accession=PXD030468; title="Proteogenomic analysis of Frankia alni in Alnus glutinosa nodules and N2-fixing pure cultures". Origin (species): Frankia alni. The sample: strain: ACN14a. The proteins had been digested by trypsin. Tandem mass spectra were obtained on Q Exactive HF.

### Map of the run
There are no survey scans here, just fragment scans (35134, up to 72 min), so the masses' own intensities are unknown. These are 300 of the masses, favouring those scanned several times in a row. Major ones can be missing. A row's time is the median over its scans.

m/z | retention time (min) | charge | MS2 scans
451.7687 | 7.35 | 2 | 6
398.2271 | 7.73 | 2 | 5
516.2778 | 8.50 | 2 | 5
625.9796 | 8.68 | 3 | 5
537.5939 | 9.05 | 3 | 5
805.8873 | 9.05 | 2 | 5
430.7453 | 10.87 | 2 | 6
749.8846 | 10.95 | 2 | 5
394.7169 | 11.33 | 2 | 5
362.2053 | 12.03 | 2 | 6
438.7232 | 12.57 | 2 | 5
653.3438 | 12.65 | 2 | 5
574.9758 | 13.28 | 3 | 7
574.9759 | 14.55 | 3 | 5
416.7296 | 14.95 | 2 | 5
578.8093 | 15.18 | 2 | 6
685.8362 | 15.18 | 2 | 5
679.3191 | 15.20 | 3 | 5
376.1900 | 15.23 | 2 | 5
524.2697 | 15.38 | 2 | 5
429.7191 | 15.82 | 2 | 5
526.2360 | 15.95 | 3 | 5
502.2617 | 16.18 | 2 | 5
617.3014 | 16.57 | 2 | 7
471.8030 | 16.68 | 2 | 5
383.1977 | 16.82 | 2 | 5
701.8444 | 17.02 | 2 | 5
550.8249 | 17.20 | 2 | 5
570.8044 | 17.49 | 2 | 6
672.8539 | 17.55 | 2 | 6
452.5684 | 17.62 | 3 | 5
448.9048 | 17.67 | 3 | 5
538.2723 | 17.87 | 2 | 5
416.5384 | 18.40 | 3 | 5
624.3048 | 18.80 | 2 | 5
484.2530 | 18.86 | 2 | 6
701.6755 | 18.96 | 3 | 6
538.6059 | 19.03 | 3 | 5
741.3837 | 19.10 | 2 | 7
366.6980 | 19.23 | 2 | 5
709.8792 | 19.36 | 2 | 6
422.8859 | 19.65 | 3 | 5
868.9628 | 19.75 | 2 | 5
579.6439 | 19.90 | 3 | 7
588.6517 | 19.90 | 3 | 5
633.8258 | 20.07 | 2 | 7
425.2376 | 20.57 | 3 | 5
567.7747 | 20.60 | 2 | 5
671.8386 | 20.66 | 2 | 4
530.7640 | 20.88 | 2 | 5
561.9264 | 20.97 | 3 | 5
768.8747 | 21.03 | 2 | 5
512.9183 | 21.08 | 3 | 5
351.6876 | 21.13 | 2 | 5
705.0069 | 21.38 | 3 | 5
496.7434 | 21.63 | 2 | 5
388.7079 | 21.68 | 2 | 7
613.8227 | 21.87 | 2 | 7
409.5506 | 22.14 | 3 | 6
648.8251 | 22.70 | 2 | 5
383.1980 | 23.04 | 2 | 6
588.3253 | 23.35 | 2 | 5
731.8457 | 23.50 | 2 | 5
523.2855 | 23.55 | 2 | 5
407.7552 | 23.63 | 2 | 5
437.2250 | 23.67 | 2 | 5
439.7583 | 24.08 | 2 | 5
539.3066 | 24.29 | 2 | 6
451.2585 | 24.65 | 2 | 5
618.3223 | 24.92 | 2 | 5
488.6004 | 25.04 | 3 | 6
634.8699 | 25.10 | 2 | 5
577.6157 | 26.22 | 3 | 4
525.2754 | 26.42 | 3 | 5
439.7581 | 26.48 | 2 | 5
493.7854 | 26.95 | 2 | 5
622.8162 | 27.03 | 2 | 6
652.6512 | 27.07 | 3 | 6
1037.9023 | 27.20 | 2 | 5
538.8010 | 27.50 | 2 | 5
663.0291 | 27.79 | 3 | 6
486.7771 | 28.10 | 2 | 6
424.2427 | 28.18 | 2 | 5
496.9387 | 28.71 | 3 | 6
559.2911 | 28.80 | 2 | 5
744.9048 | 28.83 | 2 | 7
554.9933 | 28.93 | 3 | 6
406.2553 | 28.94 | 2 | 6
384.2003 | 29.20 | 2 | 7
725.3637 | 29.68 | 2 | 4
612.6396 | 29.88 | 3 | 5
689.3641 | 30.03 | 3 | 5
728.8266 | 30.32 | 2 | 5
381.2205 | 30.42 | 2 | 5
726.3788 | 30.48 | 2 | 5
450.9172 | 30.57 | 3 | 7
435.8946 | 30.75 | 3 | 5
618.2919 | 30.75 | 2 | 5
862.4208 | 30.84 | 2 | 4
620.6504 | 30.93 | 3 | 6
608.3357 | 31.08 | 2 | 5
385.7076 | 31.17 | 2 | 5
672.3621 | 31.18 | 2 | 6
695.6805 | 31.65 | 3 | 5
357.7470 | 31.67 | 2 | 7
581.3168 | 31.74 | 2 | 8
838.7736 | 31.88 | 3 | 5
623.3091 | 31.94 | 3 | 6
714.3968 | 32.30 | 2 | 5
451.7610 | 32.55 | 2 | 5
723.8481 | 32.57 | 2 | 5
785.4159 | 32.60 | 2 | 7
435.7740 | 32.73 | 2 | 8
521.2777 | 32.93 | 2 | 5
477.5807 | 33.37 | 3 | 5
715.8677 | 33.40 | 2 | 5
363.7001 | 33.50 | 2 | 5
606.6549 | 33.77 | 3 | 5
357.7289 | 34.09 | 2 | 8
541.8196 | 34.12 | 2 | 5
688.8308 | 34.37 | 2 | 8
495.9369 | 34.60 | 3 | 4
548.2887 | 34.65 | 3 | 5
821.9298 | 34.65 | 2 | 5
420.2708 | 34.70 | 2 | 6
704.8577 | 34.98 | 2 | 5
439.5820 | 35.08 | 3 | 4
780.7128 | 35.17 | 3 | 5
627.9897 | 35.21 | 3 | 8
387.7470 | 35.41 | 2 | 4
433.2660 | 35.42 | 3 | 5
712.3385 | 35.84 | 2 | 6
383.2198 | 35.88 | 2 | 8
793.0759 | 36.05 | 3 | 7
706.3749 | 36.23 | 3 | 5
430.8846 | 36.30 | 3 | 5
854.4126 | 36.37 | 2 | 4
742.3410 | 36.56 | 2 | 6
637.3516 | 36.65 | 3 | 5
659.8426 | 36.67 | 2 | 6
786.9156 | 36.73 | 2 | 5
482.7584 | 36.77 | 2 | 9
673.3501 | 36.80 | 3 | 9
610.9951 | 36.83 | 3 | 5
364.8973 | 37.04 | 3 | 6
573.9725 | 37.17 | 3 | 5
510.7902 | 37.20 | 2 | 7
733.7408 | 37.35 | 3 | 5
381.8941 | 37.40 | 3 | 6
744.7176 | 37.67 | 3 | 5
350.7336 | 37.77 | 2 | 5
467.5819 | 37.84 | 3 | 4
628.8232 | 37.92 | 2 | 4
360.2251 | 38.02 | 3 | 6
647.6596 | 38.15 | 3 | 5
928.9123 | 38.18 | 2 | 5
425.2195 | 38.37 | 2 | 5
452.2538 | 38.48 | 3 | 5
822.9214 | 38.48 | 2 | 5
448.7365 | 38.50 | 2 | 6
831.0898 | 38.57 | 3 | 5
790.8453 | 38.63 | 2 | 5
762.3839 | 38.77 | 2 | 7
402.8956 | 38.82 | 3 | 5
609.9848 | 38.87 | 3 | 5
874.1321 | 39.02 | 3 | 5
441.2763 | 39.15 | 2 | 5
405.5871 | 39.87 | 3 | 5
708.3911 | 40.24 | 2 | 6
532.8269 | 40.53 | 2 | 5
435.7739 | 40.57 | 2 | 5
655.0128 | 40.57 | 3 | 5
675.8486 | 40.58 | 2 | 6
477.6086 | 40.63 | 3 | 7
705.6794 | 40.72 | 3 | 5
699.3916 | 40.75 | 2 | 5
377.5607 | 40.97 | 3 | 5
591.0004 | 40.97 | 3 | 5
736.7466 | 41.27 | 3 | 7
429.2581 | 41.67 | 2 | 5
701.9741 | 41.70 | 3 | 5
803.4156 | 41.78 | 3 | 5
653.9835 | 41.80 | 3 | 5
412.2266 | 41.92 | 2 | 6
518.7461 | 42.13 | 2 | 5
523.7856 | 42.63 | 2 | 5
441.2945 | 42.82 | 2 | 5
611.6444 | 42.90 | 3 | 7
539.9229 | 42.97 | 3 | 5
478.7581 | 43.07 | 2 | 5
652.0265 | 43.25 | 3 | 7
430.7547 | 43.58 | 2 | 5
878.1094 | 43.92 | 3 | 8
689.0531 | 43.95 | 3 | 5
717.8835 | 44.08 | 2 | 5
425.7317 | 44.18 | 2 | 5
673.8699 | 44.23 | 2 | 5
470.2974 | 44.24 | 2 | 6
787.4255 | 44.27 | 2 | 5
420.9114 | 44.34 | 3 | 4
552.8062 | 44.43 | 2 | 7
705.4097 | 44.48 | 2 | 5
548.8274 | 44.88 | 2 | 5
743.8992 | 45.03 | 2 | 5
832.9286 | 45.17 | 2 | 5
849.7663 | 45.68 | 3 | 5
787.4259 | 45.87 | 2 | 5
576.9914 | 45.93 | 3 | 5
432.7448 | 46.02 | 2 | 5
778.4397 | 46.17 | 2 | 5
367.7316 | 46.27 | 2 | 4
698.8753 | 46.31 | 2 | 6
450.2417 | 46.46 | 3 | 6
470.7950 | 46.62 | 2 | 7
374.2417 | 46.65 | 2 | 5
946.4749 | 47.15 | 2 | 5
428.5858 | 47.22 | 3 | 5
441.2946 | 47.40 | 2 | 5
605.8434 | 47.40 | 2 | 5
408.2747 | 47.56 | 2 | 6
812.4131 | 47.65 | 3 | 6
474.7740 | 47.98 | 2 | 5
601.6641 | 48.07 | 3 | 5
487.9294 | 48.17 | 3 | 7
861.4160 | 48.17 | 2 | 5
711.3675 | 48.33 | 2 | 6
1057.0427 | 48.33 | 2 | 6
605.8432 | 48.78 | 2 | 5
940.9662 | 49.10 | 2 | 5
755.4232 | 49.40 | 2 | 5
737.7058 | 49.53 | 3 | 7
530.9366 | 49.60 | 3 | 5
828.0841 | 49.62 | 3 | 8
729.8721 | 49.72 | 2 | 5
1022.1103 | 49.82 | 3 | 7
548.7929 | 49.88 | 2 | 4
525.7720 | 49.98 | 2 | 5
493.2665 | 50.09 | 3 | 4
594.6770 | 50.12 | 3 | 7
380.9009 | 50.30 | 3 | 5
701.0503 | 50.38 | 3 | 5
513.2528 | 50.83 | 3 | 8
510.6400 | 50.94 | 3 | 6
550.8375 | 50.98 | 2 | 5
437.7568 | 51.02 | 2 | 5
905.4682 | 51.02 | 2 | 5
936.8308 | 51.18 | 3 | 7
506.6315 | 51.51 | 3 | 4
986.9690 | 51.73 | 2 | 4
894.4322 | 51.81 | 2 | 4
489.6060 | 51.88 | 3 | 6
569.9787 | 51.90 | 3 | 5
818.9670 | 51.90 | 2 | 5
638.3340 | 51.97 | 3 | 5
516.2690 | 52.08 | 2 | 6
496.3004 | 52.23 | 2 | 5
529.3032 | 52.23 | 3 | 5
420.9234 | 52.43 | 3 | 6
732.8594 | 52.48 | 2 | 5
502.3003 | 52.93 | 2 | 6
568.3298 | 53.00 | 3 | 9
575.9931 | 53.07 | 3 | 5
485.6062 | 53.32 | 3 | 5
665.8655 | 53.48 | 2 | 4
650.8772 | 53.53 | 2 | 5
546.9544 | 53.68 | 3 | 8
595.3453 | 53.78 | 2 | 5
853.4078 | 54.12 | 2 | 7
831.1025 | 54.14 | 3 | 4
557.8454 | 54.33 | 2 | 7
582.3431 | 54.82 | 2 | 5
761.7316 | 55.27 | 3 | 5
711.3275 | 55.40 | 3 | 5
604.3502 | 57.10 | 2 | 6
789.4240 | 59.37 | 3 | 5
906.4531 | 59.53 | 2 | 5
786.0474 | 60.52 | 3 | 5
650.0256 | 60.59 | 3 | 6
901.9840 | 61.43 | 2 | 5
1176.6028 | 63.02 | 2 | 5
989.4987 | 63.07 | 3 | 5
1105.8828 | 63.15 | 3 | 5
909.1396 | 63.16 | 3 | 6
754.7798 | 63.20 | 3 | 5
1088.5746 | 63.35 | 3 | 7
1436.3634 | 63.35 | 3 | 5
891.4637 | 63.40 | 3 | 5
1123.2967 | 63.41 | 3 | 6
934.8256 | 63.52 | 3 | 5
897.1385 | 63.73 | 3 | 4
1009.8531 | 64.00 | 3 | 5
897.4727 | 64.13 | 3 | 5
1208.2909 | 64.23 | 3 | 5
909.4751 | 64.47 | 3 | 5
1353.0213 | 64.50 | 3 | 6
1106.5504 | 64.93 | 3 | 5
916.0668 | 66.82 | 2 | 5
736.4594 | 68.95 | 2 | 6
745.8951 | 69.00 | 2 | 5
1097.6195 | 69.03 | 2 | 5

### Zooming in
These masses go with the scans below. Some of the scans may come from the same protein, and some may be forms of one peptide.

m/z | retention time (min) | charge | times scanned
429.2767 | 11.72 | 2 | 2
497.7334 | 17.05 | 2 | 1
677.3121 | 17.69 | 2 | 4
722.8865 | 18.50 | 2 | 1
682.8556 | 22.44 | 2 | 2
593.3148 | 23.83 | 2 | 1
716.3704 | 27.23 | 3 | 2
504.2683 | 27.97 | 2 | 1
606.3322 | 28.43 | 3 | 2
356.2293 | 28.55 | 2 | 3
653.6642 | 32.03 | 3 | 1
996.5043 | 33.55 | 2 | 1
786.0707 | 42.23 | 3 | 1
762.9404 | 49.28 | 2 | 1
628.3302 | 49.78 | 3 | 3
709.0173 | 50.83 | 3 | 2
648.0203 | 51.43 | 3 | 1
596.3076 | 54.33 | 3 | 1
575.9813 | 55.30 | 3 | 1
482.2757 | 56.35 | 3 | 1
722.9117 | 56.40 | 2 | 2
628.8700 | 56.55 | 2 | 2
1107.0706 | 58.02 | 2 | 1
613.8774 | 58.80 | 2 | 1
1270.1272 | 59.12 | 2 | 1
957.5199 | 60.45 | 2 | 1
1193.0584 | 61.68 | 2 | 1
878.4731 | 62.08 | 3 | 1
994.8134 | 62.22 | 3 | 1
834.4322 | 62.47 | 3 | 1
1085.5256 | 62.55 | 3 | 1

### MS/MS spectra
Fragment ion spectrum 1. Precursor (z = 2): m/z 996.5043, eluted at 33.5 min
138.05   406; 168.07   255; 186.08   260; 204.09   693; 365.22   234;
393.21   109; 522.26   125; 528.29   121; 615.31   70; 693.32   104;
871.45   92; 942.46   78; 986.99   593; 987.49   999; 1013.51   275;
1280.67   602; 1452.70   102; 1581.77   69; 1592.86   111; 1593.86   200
Candidates, best first:
- QPALEGDPAVAAGQASPGAQR as its M+1 isotope | 0.90
Fragment assignments: y5 at 528.29, y6 at 615.31, y9 at 871.45, y10 at 942.46, y11 at 1013.51, y14 at 1280.67, y16 at 1452.70, y17 at 1581.77, b4-NH3 at 393.21, b5-NH3 at 522.26, b7-H2O at 693.32, precursor-H2O^2+ at 986.99, precursor-NH3^2+ at 987.49

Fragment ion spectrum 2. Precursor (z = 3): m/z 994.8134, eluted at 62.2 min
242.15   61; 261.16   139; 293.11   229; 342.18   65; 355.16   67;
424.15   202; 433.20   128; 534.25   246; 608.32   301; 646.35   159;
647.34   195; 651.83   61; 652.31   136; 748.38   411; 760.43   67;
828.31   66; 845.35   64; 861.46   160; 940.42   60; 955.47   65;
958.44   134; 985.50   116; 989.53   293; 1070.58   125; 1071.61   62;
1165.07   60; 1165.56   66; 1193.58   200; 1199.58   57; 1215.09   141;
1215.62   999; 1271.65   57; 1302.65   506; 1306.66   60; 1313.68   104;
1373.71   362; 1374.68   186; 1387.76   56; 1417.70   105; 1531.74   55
Candidates, best first:
- AFNDSYFIFYNNLASPEGAITLTGDNK | 0.90
Fragment assignments: y2 at 261.16, y4 at 433.20, y5 at 534.25, y6 at 647.34, y7 at 748.38, y8 at 861.46, y10 at 989.53, y12 at 1215.62, y12^2+ at 608.32, y13 at 1302.65, y13^2+ at 651.83, y14 at 1373.71, b7 at 845.35, b8 at 958.44, b7-NH3 at 828.31, b8-H2O at 940.42, GAI internal at 242.15, NNL internal at 342.18, PEGA internal at 355.16

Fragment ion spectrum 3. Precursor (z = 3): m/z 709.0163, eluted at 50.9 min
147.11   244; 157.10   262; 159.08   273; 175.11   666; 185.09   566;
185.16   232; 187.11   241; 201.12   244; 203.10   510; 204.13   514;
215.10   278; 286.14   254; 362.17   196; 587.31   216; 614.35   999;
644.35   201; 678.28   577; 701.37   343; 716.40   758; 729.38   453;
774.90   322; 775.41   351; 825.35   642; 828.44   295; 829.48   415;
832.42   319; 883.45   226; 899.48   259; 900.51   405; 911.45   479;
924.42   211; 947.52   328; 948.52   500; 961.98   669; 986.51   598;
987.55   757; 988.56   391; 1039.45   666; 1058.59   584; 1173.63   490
Candidates, best first:
- TTTGTDFDLDASAIGLRADGK | 0.99
Fragment assignments: y1 at 147.11, y2 at 204.13, y7 at 716.40, y8 at 829.48, y9 at 900.51, y10 at 987.55, y11 at 1058.59, y12 at 1173.63, y12^2+ at 587.31, y14^2+ at 701.37, y15^2+ at 774.90, y16^2+ at 832.42, y18^2+ at 911.45, y19^2+ at 961.98, b2 at 203.10, y2-NH3 at 187.11, b2-H2O at 185.09, b3-H2O at 286.14, a2 at 175.11, TG internal at 159.08, y15^2+ 13C at 775.41

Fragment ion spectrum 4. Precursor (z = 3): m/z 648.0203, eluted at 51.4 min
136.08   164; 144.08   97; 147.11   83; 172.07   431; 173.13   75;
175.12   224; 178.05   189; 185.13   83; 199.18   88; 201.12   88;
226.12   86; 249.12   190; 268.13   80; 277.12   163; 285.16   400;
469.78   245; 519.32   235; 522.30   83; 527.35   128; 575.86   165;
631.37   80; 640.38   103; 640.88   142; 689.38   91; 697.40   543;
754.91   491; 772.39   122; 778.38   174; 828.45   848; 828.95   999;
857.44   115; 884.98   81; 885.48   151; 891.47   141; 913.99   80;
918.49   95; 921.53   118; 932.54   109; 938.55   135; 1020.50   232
Candidates, best first:
- NGLFDNEIVPVSVPQRR as its M+2 isotope | 0.99
Fragment assignments: y1 at 175.12, y8 at 938.55, y8^2+ at 469.78, y9^2+ at 519.32, y10^2+ at 575.86, y11^2+ at 640.38, y12^2+ at 697.40, y13^2+ at 754.91, y14^2+ at 828.45, y15^2+ at 884.98, b2 at 172.07, b3 at 285.16, y8-NH3 at 921.53, y11-H2O^2+ at 631.37, b3-NH3 at 268.13, a2 at 144.08, PQ internal at 226.12, y11^2+ 13C at 640.88, y14^2+ 13C at 828.95, y15^2+ 13C at 885.48

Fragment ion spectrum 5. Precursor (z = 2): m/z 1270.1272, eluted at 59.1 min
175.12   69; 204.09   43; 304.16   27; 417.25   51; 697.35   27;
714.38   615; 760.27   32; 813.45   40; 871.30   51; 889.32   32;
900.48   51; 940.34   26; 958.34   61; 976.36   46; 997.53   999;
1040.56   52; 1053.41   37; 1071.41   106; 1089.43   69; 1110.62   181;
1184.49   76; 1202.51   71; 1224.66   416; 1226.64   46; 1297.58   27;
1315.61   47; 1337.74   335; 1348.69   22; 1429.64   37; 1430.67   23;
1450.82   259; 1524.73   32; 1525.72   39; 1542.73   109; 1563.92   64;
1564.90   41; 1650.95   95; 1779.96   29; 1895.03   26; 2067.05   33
Candidates, best first:
- TGQGEGDDESIIINLPSVPAEIER | 0.99
Fragment assignments: y1 at 175.12, y2 at 304.16, y3 at 417.25, y6 at 714.38, y7 at 813.45, y8 at 900.48, y9 at 997.53, y10 at 1110.62, y11 at 1224.66, y12 at 1337.74, y13 at 1450.82, y14 at 1563.92, y15 at 1650.95, y16 at 1779.96, y17 at 1895.03, y19 at 2067.05, b8 at 760.27, b9 at 889.32, b10 at 976.36, b11 at 1089.43, b12 at 1202.51, b13 at 1315.61, b14 at 1429.64, b15 at 1542.73, y6-NH3 at 697.35, b9-H2O at 871.30, b10-H2O at 958.34, b11-H2O at 1071.41, b12-H2O at 1184.49, b13-H2O at 1297.58, b15-H2O at 1524.73, b15-NH3 at 1525.72

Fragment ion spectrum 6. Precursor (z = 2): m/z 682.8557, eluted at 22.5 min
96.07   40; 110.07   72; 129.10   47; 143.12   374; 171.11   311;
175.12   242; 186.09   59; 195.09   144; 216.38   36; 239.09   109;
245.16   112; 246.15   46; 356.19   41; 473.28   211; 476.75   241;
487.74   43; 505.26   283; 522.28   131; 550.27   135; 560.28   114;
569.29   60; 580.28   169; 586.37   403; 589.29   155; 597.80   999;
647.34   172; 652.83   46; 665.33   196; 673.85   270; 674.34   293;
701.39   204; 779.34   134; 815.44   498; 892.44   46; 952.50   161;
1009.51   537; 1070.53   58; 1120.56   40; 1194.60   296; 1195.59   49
Candidates, best first:
- AVGQGHNDLGGLAR | 0.99
Fragment assignments: y1 at 175.12, y2 at 246.15, y5 at 473.28, y6 at 586.37, y7 at 701.39, y8 at 815.44, y9 at 952.50, y9^2+ at 476.75, y10 at 1009.51, y10^2+ at 505.26, y11^2+ at 569.29, y12 at 1194.60, y12^2+ at 597.80, y13^2+ at 647.34, b2 at 171.11, b4 at 356.19, b6 at 550.27, b8 at 779.34, b9 at 892.44, b12^2+ at 560.28, y11-NH3 at 1120.56, y12-NH3^2+ at 589.29, a2 at 143.12, a6 at 522.28, precursor-H2O^2+ at 673.85, precursor-NH3^2+ at 674.34, GQ internal at 186.09, GH internal at 195.09, Imm-H at 110.07

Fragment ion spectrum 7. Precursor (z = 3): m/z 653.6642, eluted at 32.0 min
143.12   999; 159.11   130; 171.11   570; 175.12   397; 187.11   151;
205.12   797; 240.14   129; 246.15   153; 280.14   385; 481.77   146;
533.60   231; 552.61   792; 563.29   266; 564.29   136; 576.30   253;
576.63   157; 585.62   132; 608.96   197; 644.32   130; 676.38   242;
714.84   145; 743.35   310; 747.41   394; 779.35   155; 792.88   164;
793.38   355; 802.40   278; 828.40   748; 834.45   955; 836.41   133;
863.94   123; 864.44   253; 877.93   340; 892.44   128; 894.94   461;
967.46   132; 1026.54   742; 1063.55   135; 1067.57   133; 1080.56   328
Compared with scan 6, this peptide measures about 594.27 Da heavier. Recurring here: that scan's b2, b8 and b9. Shifted by that mass, divided by the ion's charge: scan 6's y5 to 1067.57 (y11 here), y10^2+ to 802.40 (y16^2+ here), y12^2+ to 894.94 (y18^2+ here).
Candidates, best first:
- AVGQGHNDLGGLARDHGVSV | 0.90
Fragment assignments: y2 at 205.12, y11 at 1067.57, y16^2+ at 802.40, y18^2+ at 894.94, b2 at 171.11, b8 at 779.35, b9 at 892.44, b17^2+ at 828.40, b18^2+ at 877.93, y2-H2O at 187.11, y16-H2O^2+ at 793.38, a2 at 143.12, a9 at 864.44

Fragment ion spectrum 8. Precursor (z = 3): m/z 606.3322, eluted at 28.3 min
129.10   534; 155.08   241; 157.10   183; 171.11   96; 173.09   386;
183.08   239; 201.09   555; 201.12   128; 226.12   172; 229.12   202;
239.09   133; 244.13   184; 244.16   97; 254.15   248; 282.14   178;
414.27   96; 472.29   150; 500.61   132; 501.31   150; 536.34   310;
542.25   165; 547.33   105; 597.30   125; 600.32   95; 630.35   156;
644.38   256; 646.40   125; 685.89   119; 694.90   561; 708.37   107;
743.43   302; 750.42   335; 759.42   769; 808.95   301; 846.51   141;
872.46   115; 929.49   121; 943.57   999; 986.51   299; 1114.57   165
Candidates, best first:
- EAVETTDKPTVVRFPK | 0.99
Fragment assignments: y2 at 244.16, y4 at 547.33, y5 at 646.40, y7 at 846.51, y8 at 943.57, y8^2+ at 472.29, y9^2+ at 536.34, y11^2+ at 644.38, y12^2+ at 694.90, y13^2+ at 759.42, y14^2+ at 808.95, b2 at 201.09, y1-H2O at 129.10, y12-H2O^2+ at 685.89, y13-H2O^2+ at 750.42, b2-H2O at 183.08, b3-H2O at 282.14, a2 at 173.09, precursor-H2O^3+ at 600.32, AV internal at 171.11, TV internal at 201.12, VE internal at 229.12, DK internal at 244.13
Probable second peptide in the scan: VGAGGELESPVAK, charge 2, m/z 607.33; its peaks: b2 at 157.10, y4 at 414.27, y5 at 501.31, y6 at 630.35, y7 at 743.43, y10 at 986.51, y12 at 1114.57

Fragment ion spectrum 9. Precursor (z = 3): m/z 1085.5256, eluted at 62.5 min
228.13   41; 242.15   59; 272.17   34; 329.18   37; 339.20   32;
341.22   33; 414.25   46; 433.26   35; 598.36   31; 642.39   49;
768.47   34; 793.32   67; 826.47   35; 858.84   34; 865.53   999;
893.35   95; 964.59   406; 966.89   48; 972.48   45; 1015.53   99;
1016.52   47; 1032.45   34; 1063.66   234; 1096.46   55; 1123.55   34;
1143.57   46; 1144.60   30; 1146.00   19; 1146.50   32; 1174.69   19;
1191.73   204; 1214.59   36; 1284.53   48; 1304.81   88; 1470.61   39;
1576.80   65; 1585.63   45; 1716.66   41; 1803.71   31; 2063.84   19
Candidates, best first:
- AGVTGEDGASHNGMWDMSFLQVVPGLAIAAPR | 0.99
Fragment assignments: y2 at 272.17, y4 at 414.25, y6 at 598.36, y8 at 768.47, y9 at 865.53, y9^2+ at 433.26, y10 at 964.59, y11 at 1063.66, y12 at 1191.73, y13 at 1304.81, b3 at 228.13, b4 at 329.18, b12 at 1096.46, b14 at 1284.53, b15 at 1470.61, b16 at 1585.63, b16^2+ at 793.32, b17 at 1716.66, b17^2+ at 858.84, b18 at 1803.71, b20 at 2063.84, b22^2+ at 1146.00, y12-NH3 at 1174.69, y16-H2O^2+ at 826.47, b18-H2O^2+ at 893.35, b19-H2O^2+ at 966.89, LQ internal at 242.15, PGLA internal at 339.20, LQV internal at 341.22, b22^2+ 13C at 1146.50

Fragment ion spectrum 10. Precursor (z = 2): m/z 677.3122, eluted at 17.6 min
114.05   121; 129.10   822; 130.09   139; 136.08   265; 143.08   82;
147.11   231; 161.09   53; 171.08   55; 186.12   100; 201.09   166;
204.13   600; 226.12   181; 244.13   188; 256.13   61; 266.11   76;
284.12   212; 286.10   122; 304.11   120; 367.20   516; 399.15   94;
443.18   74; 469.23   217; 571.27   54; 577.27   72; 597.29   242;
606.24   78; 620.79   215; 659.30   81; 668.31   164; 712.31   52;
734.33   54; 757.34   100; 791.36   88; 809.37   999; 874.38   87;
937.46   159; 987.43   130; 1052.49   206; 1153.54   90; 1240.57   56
Candidates, best first: not identified

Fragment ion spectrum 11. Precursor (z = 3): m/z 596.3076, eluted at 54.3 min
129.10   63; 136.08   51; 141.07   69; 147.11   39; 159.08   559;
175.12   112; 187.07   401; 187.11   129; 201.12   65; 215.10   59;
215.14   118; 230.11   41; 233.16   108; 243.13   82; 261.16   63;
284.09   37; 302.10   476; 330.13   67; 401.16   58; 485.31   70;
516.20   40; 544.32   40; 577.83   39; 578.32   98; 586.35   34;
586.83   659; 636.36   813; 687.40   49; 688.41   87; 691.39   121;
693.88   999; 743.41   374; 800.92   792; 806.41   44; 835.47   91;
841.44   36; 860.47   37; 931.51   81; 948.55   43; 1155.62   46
Candidates, best first:
- DADVDVPLRDFGIAQR | 0.99
Fragment assignments: y1 at 175.12, y5 at 544.32, y6 at 691.39, y7 at 806.41, y10^2+ at 586.83, y11^2+ at 636.36, y12^2+ at 693.88, y13^2+ at 743.41, y14^2+ at 800.92, b2 at 187.07, b3 at 302.10, b4 at 401.16, b5 at 516.20, y10-NH3 at 1155.62, y10-H2O^2+ at 577.83, y10-NH3^2+ at 578.32, b3-H2O at 284.09, a2 at 159.08, DV-CO internal at 187.11, DV internal at 215.10, DVD internal at 330.13

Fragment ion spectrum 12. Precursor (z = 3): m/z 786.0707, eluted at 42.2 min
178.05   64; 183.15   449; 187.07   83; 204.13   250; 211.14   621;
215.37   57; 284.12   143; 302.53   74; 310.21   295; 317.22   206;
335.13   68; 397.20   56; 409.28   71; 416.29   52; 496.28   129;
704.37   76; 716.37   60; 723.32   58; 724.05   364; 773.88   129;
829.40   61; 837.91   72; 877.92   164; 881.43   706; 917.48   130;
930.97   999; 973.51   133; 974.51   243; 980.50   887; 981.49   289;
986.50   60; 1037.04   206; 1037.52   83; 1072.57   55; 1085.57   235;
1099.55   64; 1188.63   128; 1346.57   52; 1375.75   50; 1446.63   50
Candidates, best first:
- GEPLVVSQDEGVRADTSAEVLGK | 0.99
Fragment assignments: y2 at 204.13, y3 at 317.22, y4 at 416.29, y14^2+ at 716.37, y15^2+ at 773.88, y16^2+ at 837.91, y17^2+ at 881.43, y18^2+ at 930.97, y19^2+ at 980.50, y20^2+ at 1037.04, y21^2+ at 1085.57, y21^3+ at 724.05, b2 at 187.07, b3 at 284.12, b4 at 397.20, b5 at 496.28, y16-NH3^2+ at 829.40, PL-CO internal at 183.15, PL internal at 211.14, PLV internal at 310.21, PLVV internal at 409.28

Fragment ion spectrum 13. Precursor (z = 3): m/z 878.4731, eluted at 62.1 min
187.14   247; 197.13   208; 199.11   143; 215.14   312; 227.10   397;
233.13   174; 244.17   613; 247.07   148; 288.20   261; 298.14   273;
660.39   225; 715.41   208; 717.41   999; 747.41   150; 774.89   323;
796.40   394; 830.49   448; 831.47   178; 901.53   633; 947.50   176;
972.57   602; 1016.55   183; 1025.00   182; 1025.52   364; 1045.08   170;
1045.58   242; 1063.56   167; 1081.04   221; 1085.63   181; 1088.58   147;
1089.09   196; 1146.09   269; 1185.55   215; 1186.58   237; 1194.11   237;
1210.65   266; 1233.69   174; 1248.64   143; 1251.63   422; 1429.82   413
Candidates, best first:
- LTGADSGPGRLPEPAEIAALGMAVLAR | 0.90
Fragment assignments: y6 at 660.39, y7 at 717.41, y8 at 830.49, y9 at 901.53, y10 at 972.57, y11 at 1085.63, y21^2+ at 1045.08, y23^2+ at 1146.09, b2 at 215.14, b11 at 1025.52, b13 at 1251.63, b16^2+ at 774.89, b23^2+ at 1088.58, y15-H2O^2+ at 747.41, b2-H2O at 197.13, a2 at 187.14, a3 at 244.17, PE-CO internal at 199.11, PE internal at 227.10, EPA internal at 298.14, y21^2+ 13C at 1045.58

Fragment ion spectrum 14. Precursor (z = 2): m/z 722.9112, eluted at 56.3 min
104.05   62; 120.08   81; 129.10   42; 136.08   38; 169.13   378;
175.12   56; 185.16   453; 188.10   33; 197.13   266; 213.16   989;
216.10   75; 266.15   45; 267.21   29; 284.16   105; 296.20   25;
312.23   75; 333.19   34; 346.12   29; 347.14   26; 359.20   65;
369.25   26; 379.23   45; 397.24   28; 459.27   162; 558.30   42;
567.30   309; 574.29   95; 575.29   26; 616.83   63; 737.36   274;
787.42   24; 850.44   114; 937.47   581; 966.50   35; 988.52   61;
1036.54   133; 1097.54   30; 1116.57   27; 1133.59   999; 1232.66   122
Candidates, best first:
- IVVPVSIYDAVNR | 0.99
Fragment assignments: y1 at 175.12, y4 at 459.27, y5 at 574.29, y6 at 737.36, y7 at 850.44, y8 at 937.47, y9 at 1036.54, y10 at 1133.59, y10^2+ at 567.30, y11 at 1232.66, y11^2+ at 616.83, b2 at 213.16, b3 at 312.23, y10-NH3 at 1116.57, y10-H2O^2+ at 558.30, a2 at 185.16, VP-CO internal at 169.13, VP internal at 197.13, PVS-H2O internal at 266.15, PVS internal at 284.16, VVP internal at 296.20, PVSI internal at 397.24, Imm-Y at 136.08

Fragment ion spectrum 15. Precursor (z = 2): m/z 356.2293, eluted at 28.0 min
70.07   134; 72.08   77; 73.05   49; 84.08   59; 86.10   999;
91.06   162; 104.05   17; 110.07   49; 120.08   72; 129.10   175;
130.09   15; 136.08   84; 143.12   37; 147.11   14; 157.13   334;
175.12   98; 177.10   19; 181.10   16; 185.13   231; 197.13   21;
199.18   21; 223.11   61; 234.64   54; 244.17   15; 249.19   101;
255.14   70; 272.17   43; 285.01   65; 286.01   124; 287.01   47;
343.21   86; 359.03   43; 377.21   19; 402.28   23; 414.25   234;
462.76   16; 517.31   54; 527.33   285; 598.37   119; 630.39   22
Compared with scan 9, the neutral mass is about 2543.11 Da lighter. Shared peaks include scan 9's y2, y4 and y6.
Candidates, best first:
- LAIAAPR | 0.95
Fragment assignments: y1 at 175.12, y2 at 272.17, y3 at 343.21, y4 at 414.25, y5 at 527.33, y6 at 598.37, b2 at 185.13, y2-NH3 at 255.14, a2 at 157.13, Imm-P at 70.07, Imm-L/I at 86.10

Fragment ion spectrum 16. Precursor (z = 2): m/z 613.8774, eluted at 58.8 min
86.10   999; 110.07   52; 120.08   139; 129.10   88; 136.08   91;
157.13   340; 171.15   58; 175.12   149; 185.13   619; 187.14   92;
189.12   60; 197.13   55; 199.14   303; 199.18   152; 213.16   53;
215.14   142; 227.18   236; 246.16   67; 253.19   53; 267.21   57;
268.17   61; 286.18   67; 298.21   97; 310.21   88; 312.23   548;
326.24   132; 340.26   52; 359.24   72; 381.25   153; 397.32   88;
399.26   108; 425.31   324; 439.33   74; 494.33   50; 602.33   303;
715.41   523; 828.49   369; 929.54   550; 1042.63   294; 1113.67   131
Candidates, best first:
- IALTLLNELAR | 0.99
Fragment assignments: y1 at 175.12, y2 at 246.16, y3 at 359.24, y5 at 602.33, y6 at 715.41, y7 at 828.49, y8 at 929.54, y9 at 1042.63, y10 at 1113.67, b2 at 185.13, b3 at 298.21, b4 at 399.26, b4-H2O at 381.25, b5-H2O at 494.33, a2 at 157.13, LT-CO internal at 187.14, LT-H2O internal at 197.13, LL-CO internal at 199.18, LT internal at 215.14, LL internal at 227.18, ALT-H2O internal at 268.17, ALT internal at 286.18, Imm-L/I at 86.10

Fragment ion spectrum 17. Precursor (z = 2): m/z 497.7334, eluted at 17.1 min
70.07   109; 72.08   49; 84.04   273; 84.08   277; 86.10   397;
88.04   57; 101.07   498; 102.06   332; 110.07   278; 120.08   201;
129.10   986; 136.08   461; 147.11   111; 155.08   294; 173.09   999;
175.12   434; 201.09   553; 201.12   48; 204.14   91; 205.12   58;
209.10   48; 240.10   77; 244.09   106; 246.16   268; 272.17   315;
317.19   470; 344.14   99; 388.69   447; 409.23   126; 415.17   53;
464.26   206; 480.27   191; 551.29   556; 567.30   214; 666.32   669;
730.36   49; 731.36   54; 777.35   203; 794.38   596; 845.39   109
Candidates, best first:
- AEQDSFAAR | 0.99
Fragment assignments: y1 at 175.12, y2 at 246.16, y3 at 317.19, y4 at 464.26, y5 at 551.29, y6 at 666.32, y7 at 794.38, b2 at 201.09, y7-NH3 at 777.35, y7-H2O^2+ at 388.69, a2 at 173.09, QD internal at 244.09, Imm-E-H2O at 84.04, Imm-D at 88.04, Imm-Q at 101.07, Imm-E at 102.06, Imm-F at 120.08

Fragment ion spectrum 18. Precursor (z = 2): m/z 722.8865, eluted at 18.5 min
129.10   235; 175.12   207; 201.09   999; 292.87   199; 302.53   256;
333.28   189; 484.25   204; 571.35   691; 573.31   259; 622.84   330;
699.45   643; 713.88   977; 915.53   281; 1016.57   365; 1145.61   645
Compared with scan 8, the neutral mass is about 372.22 Da lighter. Recurring here: scan 8's b2. Shifted by that mass, divided by the ion's charge: that scan's y4 to 175.12 (y1 here), y8 to 571.35 (y5 here), y13^2+ to 573.31 (y10^2+ here), y14^2+ to 622.84 (y11^2+ here).
Candidates, best first:
- EAVETTDKPTVVR | 0.99
Fragment assignments: y1 at 175.12, y5 at 571.35, y6 at 699.45, y8 at 915.53, y9 at 1016.57, y10 at 1145.61, y10^2+ at 573.31, y11^2+ at 622.84, b2 at 201.09, precursor-H2O^2+ at 713.88

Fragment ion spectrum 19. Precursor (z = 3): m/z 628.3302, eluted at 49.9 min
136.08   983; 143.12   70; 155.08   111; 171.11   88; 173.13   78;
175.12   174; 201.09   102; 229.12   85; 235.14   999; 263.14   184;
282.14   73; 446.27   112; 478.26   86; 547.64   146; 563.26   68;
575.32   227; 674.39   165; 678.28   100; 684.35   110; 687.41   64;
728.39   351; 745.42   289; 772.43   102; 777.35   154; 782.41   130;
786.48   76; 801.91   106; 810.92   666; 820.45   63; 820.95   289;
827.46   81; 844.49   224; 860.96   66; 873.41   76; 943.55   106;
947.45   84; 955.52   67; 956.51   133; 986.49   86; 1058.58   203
Candidates, best first:
- YVGPVDGHDVVAVESALR | 0.90
Fragment assignments: y1 at 175.12, y4 at 446.27, y5 at 575.32, y6 at 674.39, y7 at 745.42, y8 at 844.49, y9 at 943.55, y10 at 1058.58, y13^2+ at 684.35, y15^2+ at 782.41, y16^2+ at 810.92, b2 at 263.14, y7-NH3 at 728.39, y8-NH3 at 827.46, y16-H2O^2+ at 801.91, a2 at 235.14, VA-CO internal at 143.12, GP internal at 155.08, VA internal at 171.11, VE internal at 229.12, Imm-Y at 136.08

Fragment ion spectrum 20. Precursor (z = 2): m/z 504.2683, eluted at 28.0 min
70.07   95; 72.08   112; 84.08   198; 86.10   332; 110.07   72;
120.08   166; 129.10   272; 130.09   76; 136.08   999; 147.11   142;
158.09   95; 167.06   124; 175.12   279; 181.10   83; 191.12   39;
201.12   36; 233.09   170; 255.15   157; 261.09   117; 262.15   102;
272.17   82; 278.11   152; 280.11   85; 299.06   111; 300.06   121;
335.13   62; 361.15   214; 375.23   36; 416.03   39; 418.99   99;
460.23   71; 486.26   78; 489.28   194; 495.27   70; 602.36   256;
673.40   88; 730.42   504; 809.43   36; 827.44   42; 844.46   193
Candidates, best first:
- YNGALNISR | 0.99
Fragment assignments: y1 at 175.12, y2 at 262.15, y3 at 375.23, y4 at 489.28, y5 at 602.36, y6 at 673.40, y7 at 730.42, y8 at 844.46, b2 at 278.11, b3 at 335.13, y1-NH3 at 158.09, y8-NH3 at 827.44, b2-NH3 at 261.09, precursor-H2O^2+ at 495.27, IS internal at 201.12, Imm-L/I at 86.10, Imm-Y at 136.08

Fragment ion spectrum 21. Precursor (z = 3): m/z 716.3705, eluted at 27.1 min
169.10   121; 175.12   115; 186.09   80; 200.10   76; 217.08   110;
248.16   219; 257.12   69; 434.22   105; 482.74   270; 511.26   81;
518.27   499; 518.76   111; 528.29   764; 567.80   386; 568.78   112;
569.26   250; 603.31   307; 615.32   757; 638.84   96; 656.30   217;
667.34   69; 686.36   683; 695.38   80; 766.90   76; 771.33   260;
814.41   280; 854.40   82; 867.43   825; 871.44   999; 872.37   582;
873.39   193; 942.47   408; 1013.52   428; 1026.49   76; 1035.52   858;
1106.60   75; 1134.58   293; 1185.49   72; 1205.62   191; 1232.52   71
Candidates, best first:
- RQPALEGDPAVAAGQASPGAQR | 0.99
Fragment assignments: y1 at 175.12, y5 at 528.29, y6 at 615.32, y7 at 686.36, y8 at 814.41, y9 at 871.44, y10 at 942.47, y11 at 1013.52, b6 at 695.38, b8 at 867.43, b8^2+ at 434.22, b9^2+ at 482.74, b10 at 1035.52, b10^2+ at 518.27, b11 at 1134.58, b11^2+ at 567.80, b12 at 1205.62, b12^2+ at 603.31, b13^2+ at 638.84, b14^2+ at 667.34, b16^2+ at 766.90, y5-NH3 at 511.26, y9-NH3 at 854.40, a11 at 1106.60, PA internal at 169.10, GQ internal at 186.09, QA internal at 200.10, AGQ internal at 257.12

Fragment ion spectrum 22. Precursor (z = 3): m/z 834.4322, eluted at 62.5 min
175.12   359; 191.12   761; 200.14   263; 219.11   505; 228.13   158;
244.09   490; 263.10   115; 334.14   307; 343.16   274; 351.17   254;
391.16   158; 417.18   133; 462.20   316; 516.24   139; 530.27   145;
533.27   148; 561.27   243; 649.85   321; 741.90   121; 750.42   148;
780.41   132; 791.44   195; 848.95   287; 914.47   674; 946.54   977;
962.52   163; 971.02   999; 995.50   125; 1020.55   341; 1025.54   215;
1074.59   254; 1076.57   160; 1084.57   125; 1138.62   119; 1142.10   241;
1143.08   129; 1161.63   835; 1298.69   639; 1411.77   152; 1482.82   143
Candidates, best first:
- AFDQVLMDVALHSQPVTFVLDR | 0.99
Fragment assignments: y1 at 175.12, y6 at 750.42, y8 at 946.54, y9 at 1074.59, y10 at 1161.63, y11 at 1298.69, y11^2+ at 649.85, y12 at 1411.77, y13 at 1482.82, y13^2+ at 741.90, y14^2+ at 791.44, y15^2+ at 848.95, y16^2+ at 914.47, y17^2+ at 971.02, y18^2+ at 1020.55, y19^2+ at 1084.57, y20^2+ at 1142.10, b2 at 219.11, b3 at 334.14, b4 at 462.20, b5 at 561.27, a2 at 191.12, a5 at 533.27, QV-CO internal at 200.14, QV internal at 228.13, DQ internal at 244.09, FD internal at 263.10, DQV internal at 343.16, FDQ internal at 391.16, MDVA internal at 417.18

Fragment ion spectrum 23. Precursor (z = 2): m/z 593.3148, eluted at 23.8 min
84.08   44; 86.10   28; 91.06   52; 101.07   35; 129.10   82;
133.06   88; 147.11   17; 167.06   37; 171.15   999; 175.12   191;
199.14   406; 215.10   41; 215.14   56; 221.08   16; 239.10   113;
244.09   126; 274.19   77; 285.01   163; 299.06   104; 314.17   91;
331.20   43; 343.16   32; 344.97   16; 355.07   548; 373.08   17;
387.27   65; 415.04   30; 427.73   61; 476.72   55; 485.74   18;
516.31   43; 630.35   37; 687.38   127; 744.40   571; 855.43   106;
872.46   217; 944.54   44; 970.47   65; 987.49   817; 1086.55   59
Candidates, best first:
- VVDQGGNELVR | 0.99
Fragment assignments: y1 at 175.12, y2 at 274.19, y3 at 387.27, y4 at 516.31, y5 at 630.35, y6 at 687.38, y7 at 744.40, y8 at 872.46, y9 at 987.49, y10 at 1086.55, b2 at 199.14, b3 at 314.17, y8-NH3 at 855.43, y8-H2O^2+ at 427.73, y9-NH3 at 970.47, y9-NH3^2+ at 485.74, a2 at 171.15, VD internal at 215.10, DQ internal at 244.09, VDQ internal at 343.16, Imm-L/I at 86.10, Imm-Q at 101.07

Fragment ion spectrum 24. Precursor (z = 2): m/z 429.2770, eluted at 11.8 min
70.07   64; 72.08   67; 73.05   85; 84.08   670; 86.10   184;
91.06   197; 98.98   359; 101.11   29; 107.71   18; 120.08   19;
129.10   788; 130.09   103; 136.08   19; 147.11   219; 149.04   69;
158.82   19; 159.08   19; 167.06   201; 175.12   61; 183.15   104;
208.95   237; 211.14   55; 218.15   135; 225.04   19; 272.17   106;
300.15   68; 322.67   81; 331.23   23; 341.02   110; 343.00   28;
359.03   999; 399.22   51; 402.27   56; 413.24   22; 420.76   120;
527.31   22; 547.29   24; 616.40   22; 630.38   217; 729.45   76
Candidates, best first:
- KVVEAIAK | 0.99
Fragment assignments: y1 at 147.11, y2 at 218.15, y3 at 331.23, y4 at 402.27, y6 at 630.38, y7 at 729.45, b5 at 527.31, y1-H2O at 129.10, y1-NH3 at 130.09, b2-NH3 at 211.14, a1 at 101.11, precursor-NH3^2+ at 420.76, VEA internal at 300.15, VVEA internal at 399.22, VEAI internal at 413.24, Imm-V at 72.08, Imm-K-NH3 at 84.08, Imm-L/I at 86.10

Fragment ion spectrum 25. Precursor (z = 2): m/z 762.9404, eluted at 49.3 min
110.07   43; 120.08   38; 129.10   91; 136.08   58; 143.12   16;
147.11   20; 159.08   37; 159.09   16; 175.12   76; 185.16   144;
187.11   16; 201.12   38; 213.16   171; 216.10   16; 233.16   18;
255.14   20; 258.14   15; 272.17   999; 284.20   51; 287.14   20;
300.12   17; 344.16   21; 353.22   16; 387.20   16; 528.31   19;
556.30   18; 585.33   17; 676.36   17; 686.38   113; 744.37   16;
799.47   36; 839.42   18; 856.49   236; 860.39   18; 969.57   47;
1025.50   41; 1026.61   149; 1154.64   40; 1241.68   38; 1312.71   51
Candidates, best first:
- LVASQGIGITVVDPR | 0.99
Fragment assignments: y1 at 175.12, y2 at 272.17, y3 at 387.20, y5 at 585.33, y6 at 686.38, y7 at 799.47, y8 at 856.49, y9 at 969.57, y10 at 1026.61, y11 at 1154.64, y12 at 1241.68, y13 at 1312.71, b2 at 213.16, b3 at 284.20, b6 at 556.30, y2-NH3 at 255.14, b4-H2O at 353.22, a2 at 185.16, a6 at 528.31, AS internal at 159.08, TV internal at 201.12, SQ internal at 216.10, VAS internal at 258.14, ASQ internal at 287.14, ASQG internal at 344.16

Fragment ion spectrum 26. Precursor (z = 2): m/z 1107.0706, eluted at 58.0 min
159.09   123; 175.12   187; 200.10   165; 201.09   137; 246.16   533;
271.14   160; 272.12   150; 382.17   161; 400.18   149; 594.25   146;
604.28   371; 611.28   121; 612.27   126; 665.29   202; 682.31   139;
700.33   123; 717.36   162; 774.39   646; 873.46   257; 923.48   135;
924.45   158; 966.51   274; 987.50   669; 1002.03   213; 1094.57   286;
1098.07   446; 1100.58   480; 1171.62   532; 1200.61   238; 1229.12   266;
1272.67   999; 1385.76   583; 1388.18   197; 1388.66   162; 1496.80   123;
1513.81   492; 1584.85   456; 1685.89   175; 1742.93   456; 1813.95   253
Candidates, best first:
- QAAEAGTAQLTALNVGLGWDAR | 0.99
Fragment assignments: y1 at 175.12, y2 at 246.16, y5 at 604.28, y6 at 717.36, y7 at 774.39, y8 at 873.46, y9 at 987.50, y10 at 1100.58, y11 at 1171.62, y12 at 1272.67, y13 at 1385.76, y14 at 1513.81, y15 at 1584.85, y16 at 1685.89, y18 at 1813.95, b2 at 200.10, b3 at 271.14, b4 at 400.18, b8 at 700.33, b4-H2O at 382.17, b7-H2O at 611.28, b7-NH3 at 612.27, b8-H2O at 682.31, b10-NH3 at 924.45, precursor-H2O^2+ at 1098.07, AE internal at 201.09, AAE internal at 272.12, Imm-W at 159.09

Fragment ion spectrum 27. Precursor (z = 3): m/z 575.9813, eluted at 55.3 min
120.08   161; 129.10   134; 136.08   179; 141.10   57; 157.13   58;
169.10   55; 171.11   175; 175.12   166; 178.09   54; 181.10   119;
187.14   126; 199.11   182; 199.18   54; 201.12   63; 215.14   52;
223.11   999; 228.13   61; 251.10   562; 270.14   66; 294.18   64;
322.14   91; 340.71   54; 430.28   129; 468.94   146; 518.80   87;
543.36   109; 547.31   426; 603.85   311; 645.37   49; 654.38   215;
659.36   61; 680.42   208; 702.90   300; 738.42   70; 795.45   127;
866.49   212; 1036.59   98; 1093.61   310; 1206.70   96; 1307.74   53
Candidates, best first:
- SYAPTIGGLADHLAALR | 0.99
Fragment assignments: y1 at 175.12, y4 at 430.28, y5 at 543.36, y6 at 680.42, y6^2+ at 340.71, y7 at 795.45, y8 at 866.49, y10 at 1036.59, y10^2+ at 518.80, y11 at 1093.61, y11^2+ at 547.31, y12 at 1206.70, y12^2+ at 603.85, y13 at 1307.74, y13^2+ at 654.38, y14^2+ at 702.90, y14^3+ at 468.94, y15^2+ at 738.42, b2 at 251.10, b3 at 322.14, y13-H2O^2+ at 645.37, a2 at 223.11, AP-CO internal at 141.10, AP internal at 169.10, IG internal at 171.11, PT-H2O internal at 181.10, TI-CO internal at 187.14, PT internal at 199.11, TI internal at 215.14, IGG internal at 228.13, APT internal at 270.14, Imm-Y at 136.08

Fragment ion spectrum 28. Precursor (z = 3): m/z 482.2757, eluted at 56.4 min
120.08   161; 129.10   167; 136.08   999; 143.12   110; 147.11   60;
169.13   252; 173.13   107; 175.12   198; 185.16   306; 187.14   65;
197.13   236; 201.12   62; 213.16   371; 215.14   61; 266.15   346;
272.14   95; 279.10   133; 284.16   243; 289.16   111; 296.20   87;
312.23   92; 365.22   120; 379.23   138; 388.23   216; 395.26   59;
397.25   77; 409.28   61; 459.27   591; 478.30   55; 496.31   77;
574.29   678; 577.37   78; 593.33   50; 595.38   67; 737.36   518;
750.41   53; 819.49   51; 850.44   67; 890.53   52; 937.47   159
The same neutral mass as scan 14, at another charge and at about the same time. The peaks in common include scan 14's b2, b3, y1, y4, y5, y6, y7 and y8.
Candidates, best first:
- IVVPVSIYDAVNR | 0.99
Fragment assignments: y1 at 175.12, y2 at 289.16, y3 at 388.23, y4 at 459.27, y5 at 574.29, y6 at 737.36, y7 at 850.44, y8 at 937.47, b2 at 213.16, b3 at 312.23, b4 at 409.28, b6 at 595.38, y2-NH3 at 272.14, b6-H2O at 577.37, a2 at 185.16, VP-CO internal at 169.13, SI-CO internal at 173.13, VP internal at 197.13, SI internal at 201.12, PVS-H2O internal at 266.15, YD internal at 279.10, PVS internal at 284.16, VVP internal at 296.20, VVPV internal at 395.26, PVSI internal at 397.25, Imm-Y at 136.08

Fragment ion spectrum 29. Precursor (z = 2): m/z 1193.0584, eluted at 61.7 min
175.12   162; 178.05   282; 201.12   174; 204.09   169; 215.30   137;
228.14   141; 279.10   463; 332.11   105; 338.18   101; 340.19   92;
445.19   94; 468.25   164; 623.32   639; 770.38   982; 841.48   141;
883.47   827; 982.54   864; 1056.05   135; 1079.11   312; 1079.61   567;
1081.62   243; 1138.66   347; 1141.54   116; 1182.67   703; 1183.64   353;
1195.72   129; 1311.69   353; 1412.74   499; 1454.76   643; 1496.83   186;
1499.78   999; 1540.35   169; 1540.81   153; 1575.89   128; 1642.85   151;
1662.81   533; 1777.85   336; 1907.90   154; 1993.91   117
Candidates, best first:
- YDLSEDYSTETVVIFGEVYR | 0.99
Fragment assignments: y1 at 175.12, y2 at 338.18, y5 at 623.32, y6 at 770.38, y7 at 883.47, y8 at 982.54, y9 at 1081.62, y10 at 1182.67, y11 at 1311.69, y12 at 1412.74, y13 at 1499.78, y14 at 1662.81, y15 at 1777.85, y17 at 1993.91, b2 at 279.10, LS internal at 201.12, SED internal at 332.11, DLSE internal at 445.19

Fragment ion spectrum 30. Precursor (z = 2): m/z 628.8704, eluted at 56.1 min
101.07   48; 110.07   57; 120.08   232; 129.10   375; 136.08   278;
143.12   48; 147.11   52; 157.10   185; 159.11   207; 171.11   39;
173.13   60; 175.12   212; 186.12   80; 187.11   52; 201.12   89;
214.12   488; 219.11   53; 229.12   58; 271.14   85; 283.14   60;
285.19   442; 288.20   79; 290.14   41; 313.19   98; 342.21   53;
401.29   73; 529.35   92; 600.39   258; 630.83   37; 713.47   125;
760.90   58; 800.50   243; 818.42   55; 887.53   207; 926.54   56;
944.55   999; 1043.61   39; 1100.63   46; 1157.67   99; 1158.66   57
Candidates, best first:
- VGGVGSSLAQLLR | 0.99
Fragment assignments: y1 at 175.12, y2 at 288.20, y3 at 401.29, y4 at 529.35, y5 at 600.39, y6 at 713.47, y7 at 800.50, y8 at 887.53, y9 at 944.55, y10 at 1043.61, y11 at 1100.63, y12 at 1157.67, b2 at 157.10, b3 at 214.12, b4 at 313.19, y9-H2O at 926.54, a2 at 129.10, a3 at 186.12, a4 at 285.19, SL-CO internal at 173.13, SL internal at 201.12, GGVG internal at 271.14, Imm-Q at 101.07

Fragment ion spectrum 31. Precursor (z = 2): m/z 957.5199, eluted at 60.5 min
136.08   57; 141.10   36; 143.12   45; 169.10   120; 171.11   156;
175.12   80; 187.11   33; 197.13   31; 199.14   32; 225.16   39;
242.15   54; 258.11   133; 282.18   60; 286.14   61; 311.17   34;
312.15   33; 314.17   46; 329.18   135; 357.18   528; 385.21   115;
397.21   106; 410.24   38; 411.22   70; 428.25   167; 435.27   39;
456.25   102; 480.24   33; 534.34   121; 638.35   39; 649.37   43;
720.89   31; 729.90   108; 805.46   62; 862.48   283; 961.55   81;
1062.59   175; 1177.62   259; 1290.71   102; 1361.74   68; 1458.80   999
Candidates, best first:
- VAADVPAIDTVGGVDVLFR | 0.99
Fragment assignments: y1 at 175.12, y3 at 435.27, y4 at 534.34, y5 at 649.37, y7 at 805.46, y8 at 862.48, y9 at 961.55, y10 at 1062.59, y11 at 1177.62, y12 at 1290.71, y13 at 1361.74, y14 at 1458.80, y14^2+ at 729.90, b2 at 171.11, b3 at 242.15, b4 at 357.18, b5 at 456.25, y14-H2O^2+ at 720.89, a2 at 143.12, a4 at 329.18, a5 at 428.25, PA-CO internal at 141.10, PA internal at 169.10, VP internal at 197.13, AAD internal at 258.11, PAI internal at 282.18, ADV internal at 286.14, DVP internal at 312.15, VDV internal at 314.17, PAID internal at 397.21

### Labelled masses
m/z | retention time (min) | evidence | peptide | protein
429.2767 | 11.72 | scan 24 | KVVEAIAK | dxs
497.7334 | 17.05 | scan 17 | AEQDSFAAR | atoB
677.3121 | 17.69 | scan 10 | unassigned | -
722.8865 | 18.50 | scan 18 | EAVETTDKPTVVR | dxs
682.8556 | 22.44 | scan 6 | AVGQGHNDLGGLAR | Tellurium resistance protein (Q0RT23)
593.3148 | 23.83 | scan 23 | VVDQGGNELVR | Tellurium resistance protein (Q0RT23)
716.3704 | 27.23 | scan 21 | RQPALEGDPAVAAGQASPGAQR | dxs
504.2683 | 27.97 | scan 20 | YNGALNISR | atoB
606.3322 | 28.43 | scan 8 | EAVETTDKPTVVRFPK | dxs
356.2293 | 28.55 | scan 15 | LAIAAPR | dxs
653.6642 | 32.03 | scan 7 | AVGQGHNDLGGLARDHGVSV | Tellurium resistance protein (Q0RT23)
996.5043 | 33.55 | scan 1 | QPALEGDPAVAAGQASPGAQR as its M+1 isotope | dxs
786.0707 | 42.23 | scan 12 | GEPLVVSQDEGVRADTSAEVLGK | atoB
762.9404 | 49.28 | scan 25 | LVASQGIGITVVDPR | dxs
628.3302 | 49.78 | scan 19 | YVGPVDGHDVVAVESALR | dxs
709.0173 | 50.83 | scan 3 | TTTGTDFDLDASAIGLRADGK | Tellurium resistance protein (Q0RT23)
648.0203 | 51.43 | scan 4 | NGLFDNEIVPVSVPQRR as its M+2 isotope | atoB
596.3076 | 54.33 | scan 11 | DADVDVPLRDFGIAQR | dxs
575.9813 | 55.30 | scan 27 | SYAPTIGGLADHLAALR | dxs
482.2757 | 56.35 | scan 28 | IVVPVSIYDAVNR | Tellurium resistance protein (Q0RT23)
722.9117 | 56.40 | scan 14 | IVVPVSIYDAVNR | Tellurium resistance protein (Q0RT23)
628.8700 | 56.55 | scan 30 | VGGVGSSLAQLLR | dxs
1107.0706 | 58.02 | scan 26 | QAAEAGTAQLTALNVGLGWDAR | Tellurium resistance protein (Q0RT23)
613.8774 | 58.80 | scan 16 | IALTLLNELAR | atoB
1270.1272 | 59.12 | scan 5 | TGQGEGDDESIIINLPSVPAEIER | Tellurium resistance protein (Q0RT23)
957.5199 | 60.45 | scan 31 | VAADVPAIDTVGGVDVLFR | dxs
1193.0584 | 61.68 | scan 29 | YDLSEDYSTETVVIFGEVYR | Tellurium resistance protein (Q0RT23)
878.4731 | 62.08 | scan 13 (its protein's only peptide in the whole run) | LTGADSGPGRLPEPAEIAALGMAVLAR | coaBC (rests on one peptide)
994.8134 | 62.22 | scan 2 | AFNDSYFIFYNNLASPEGAITLTGDNK | Tellurium resistance protein (Q0RT23)
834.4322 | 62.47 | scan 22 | AFDQVLMDVALHSQPVTFVLDR | dxs
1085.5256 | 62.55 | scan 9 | AGVTGEDGASHNGMWDMSFLQVVPGLAIAAPR | dxs

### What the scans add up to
- Scans 1, 8, 9, 11, 15, 18, 19, 21, 22, 24, 25, 27, 30 and 31: 14 peptides of 1-deoxy-D-xylulose-5-phosphate synthase (dxs, Q0RNZ8). These scans cover residues 240-256, 310-327, 459-512, 523-538, 541-559, 587-601, 629-657 and 681-710 of its 719 residues.
- Scans 2, 3, 5, 6, 7, 14, 23, 26, 28 and 29: 9 peptides of Tellurium resistance protein (FRAAL0606, Q0RT23). These scans cover residues 16-122, 136-166 and 175-194 of its 194 residues.
- Scans 4, 12, 16, 17 and 20: 5 peptides of Probable acetyl-CoA acetyltransferase (atoB, Q0RDD4). These scans cover residues 164-181, 192-231 and 358-368 of its 395 residues.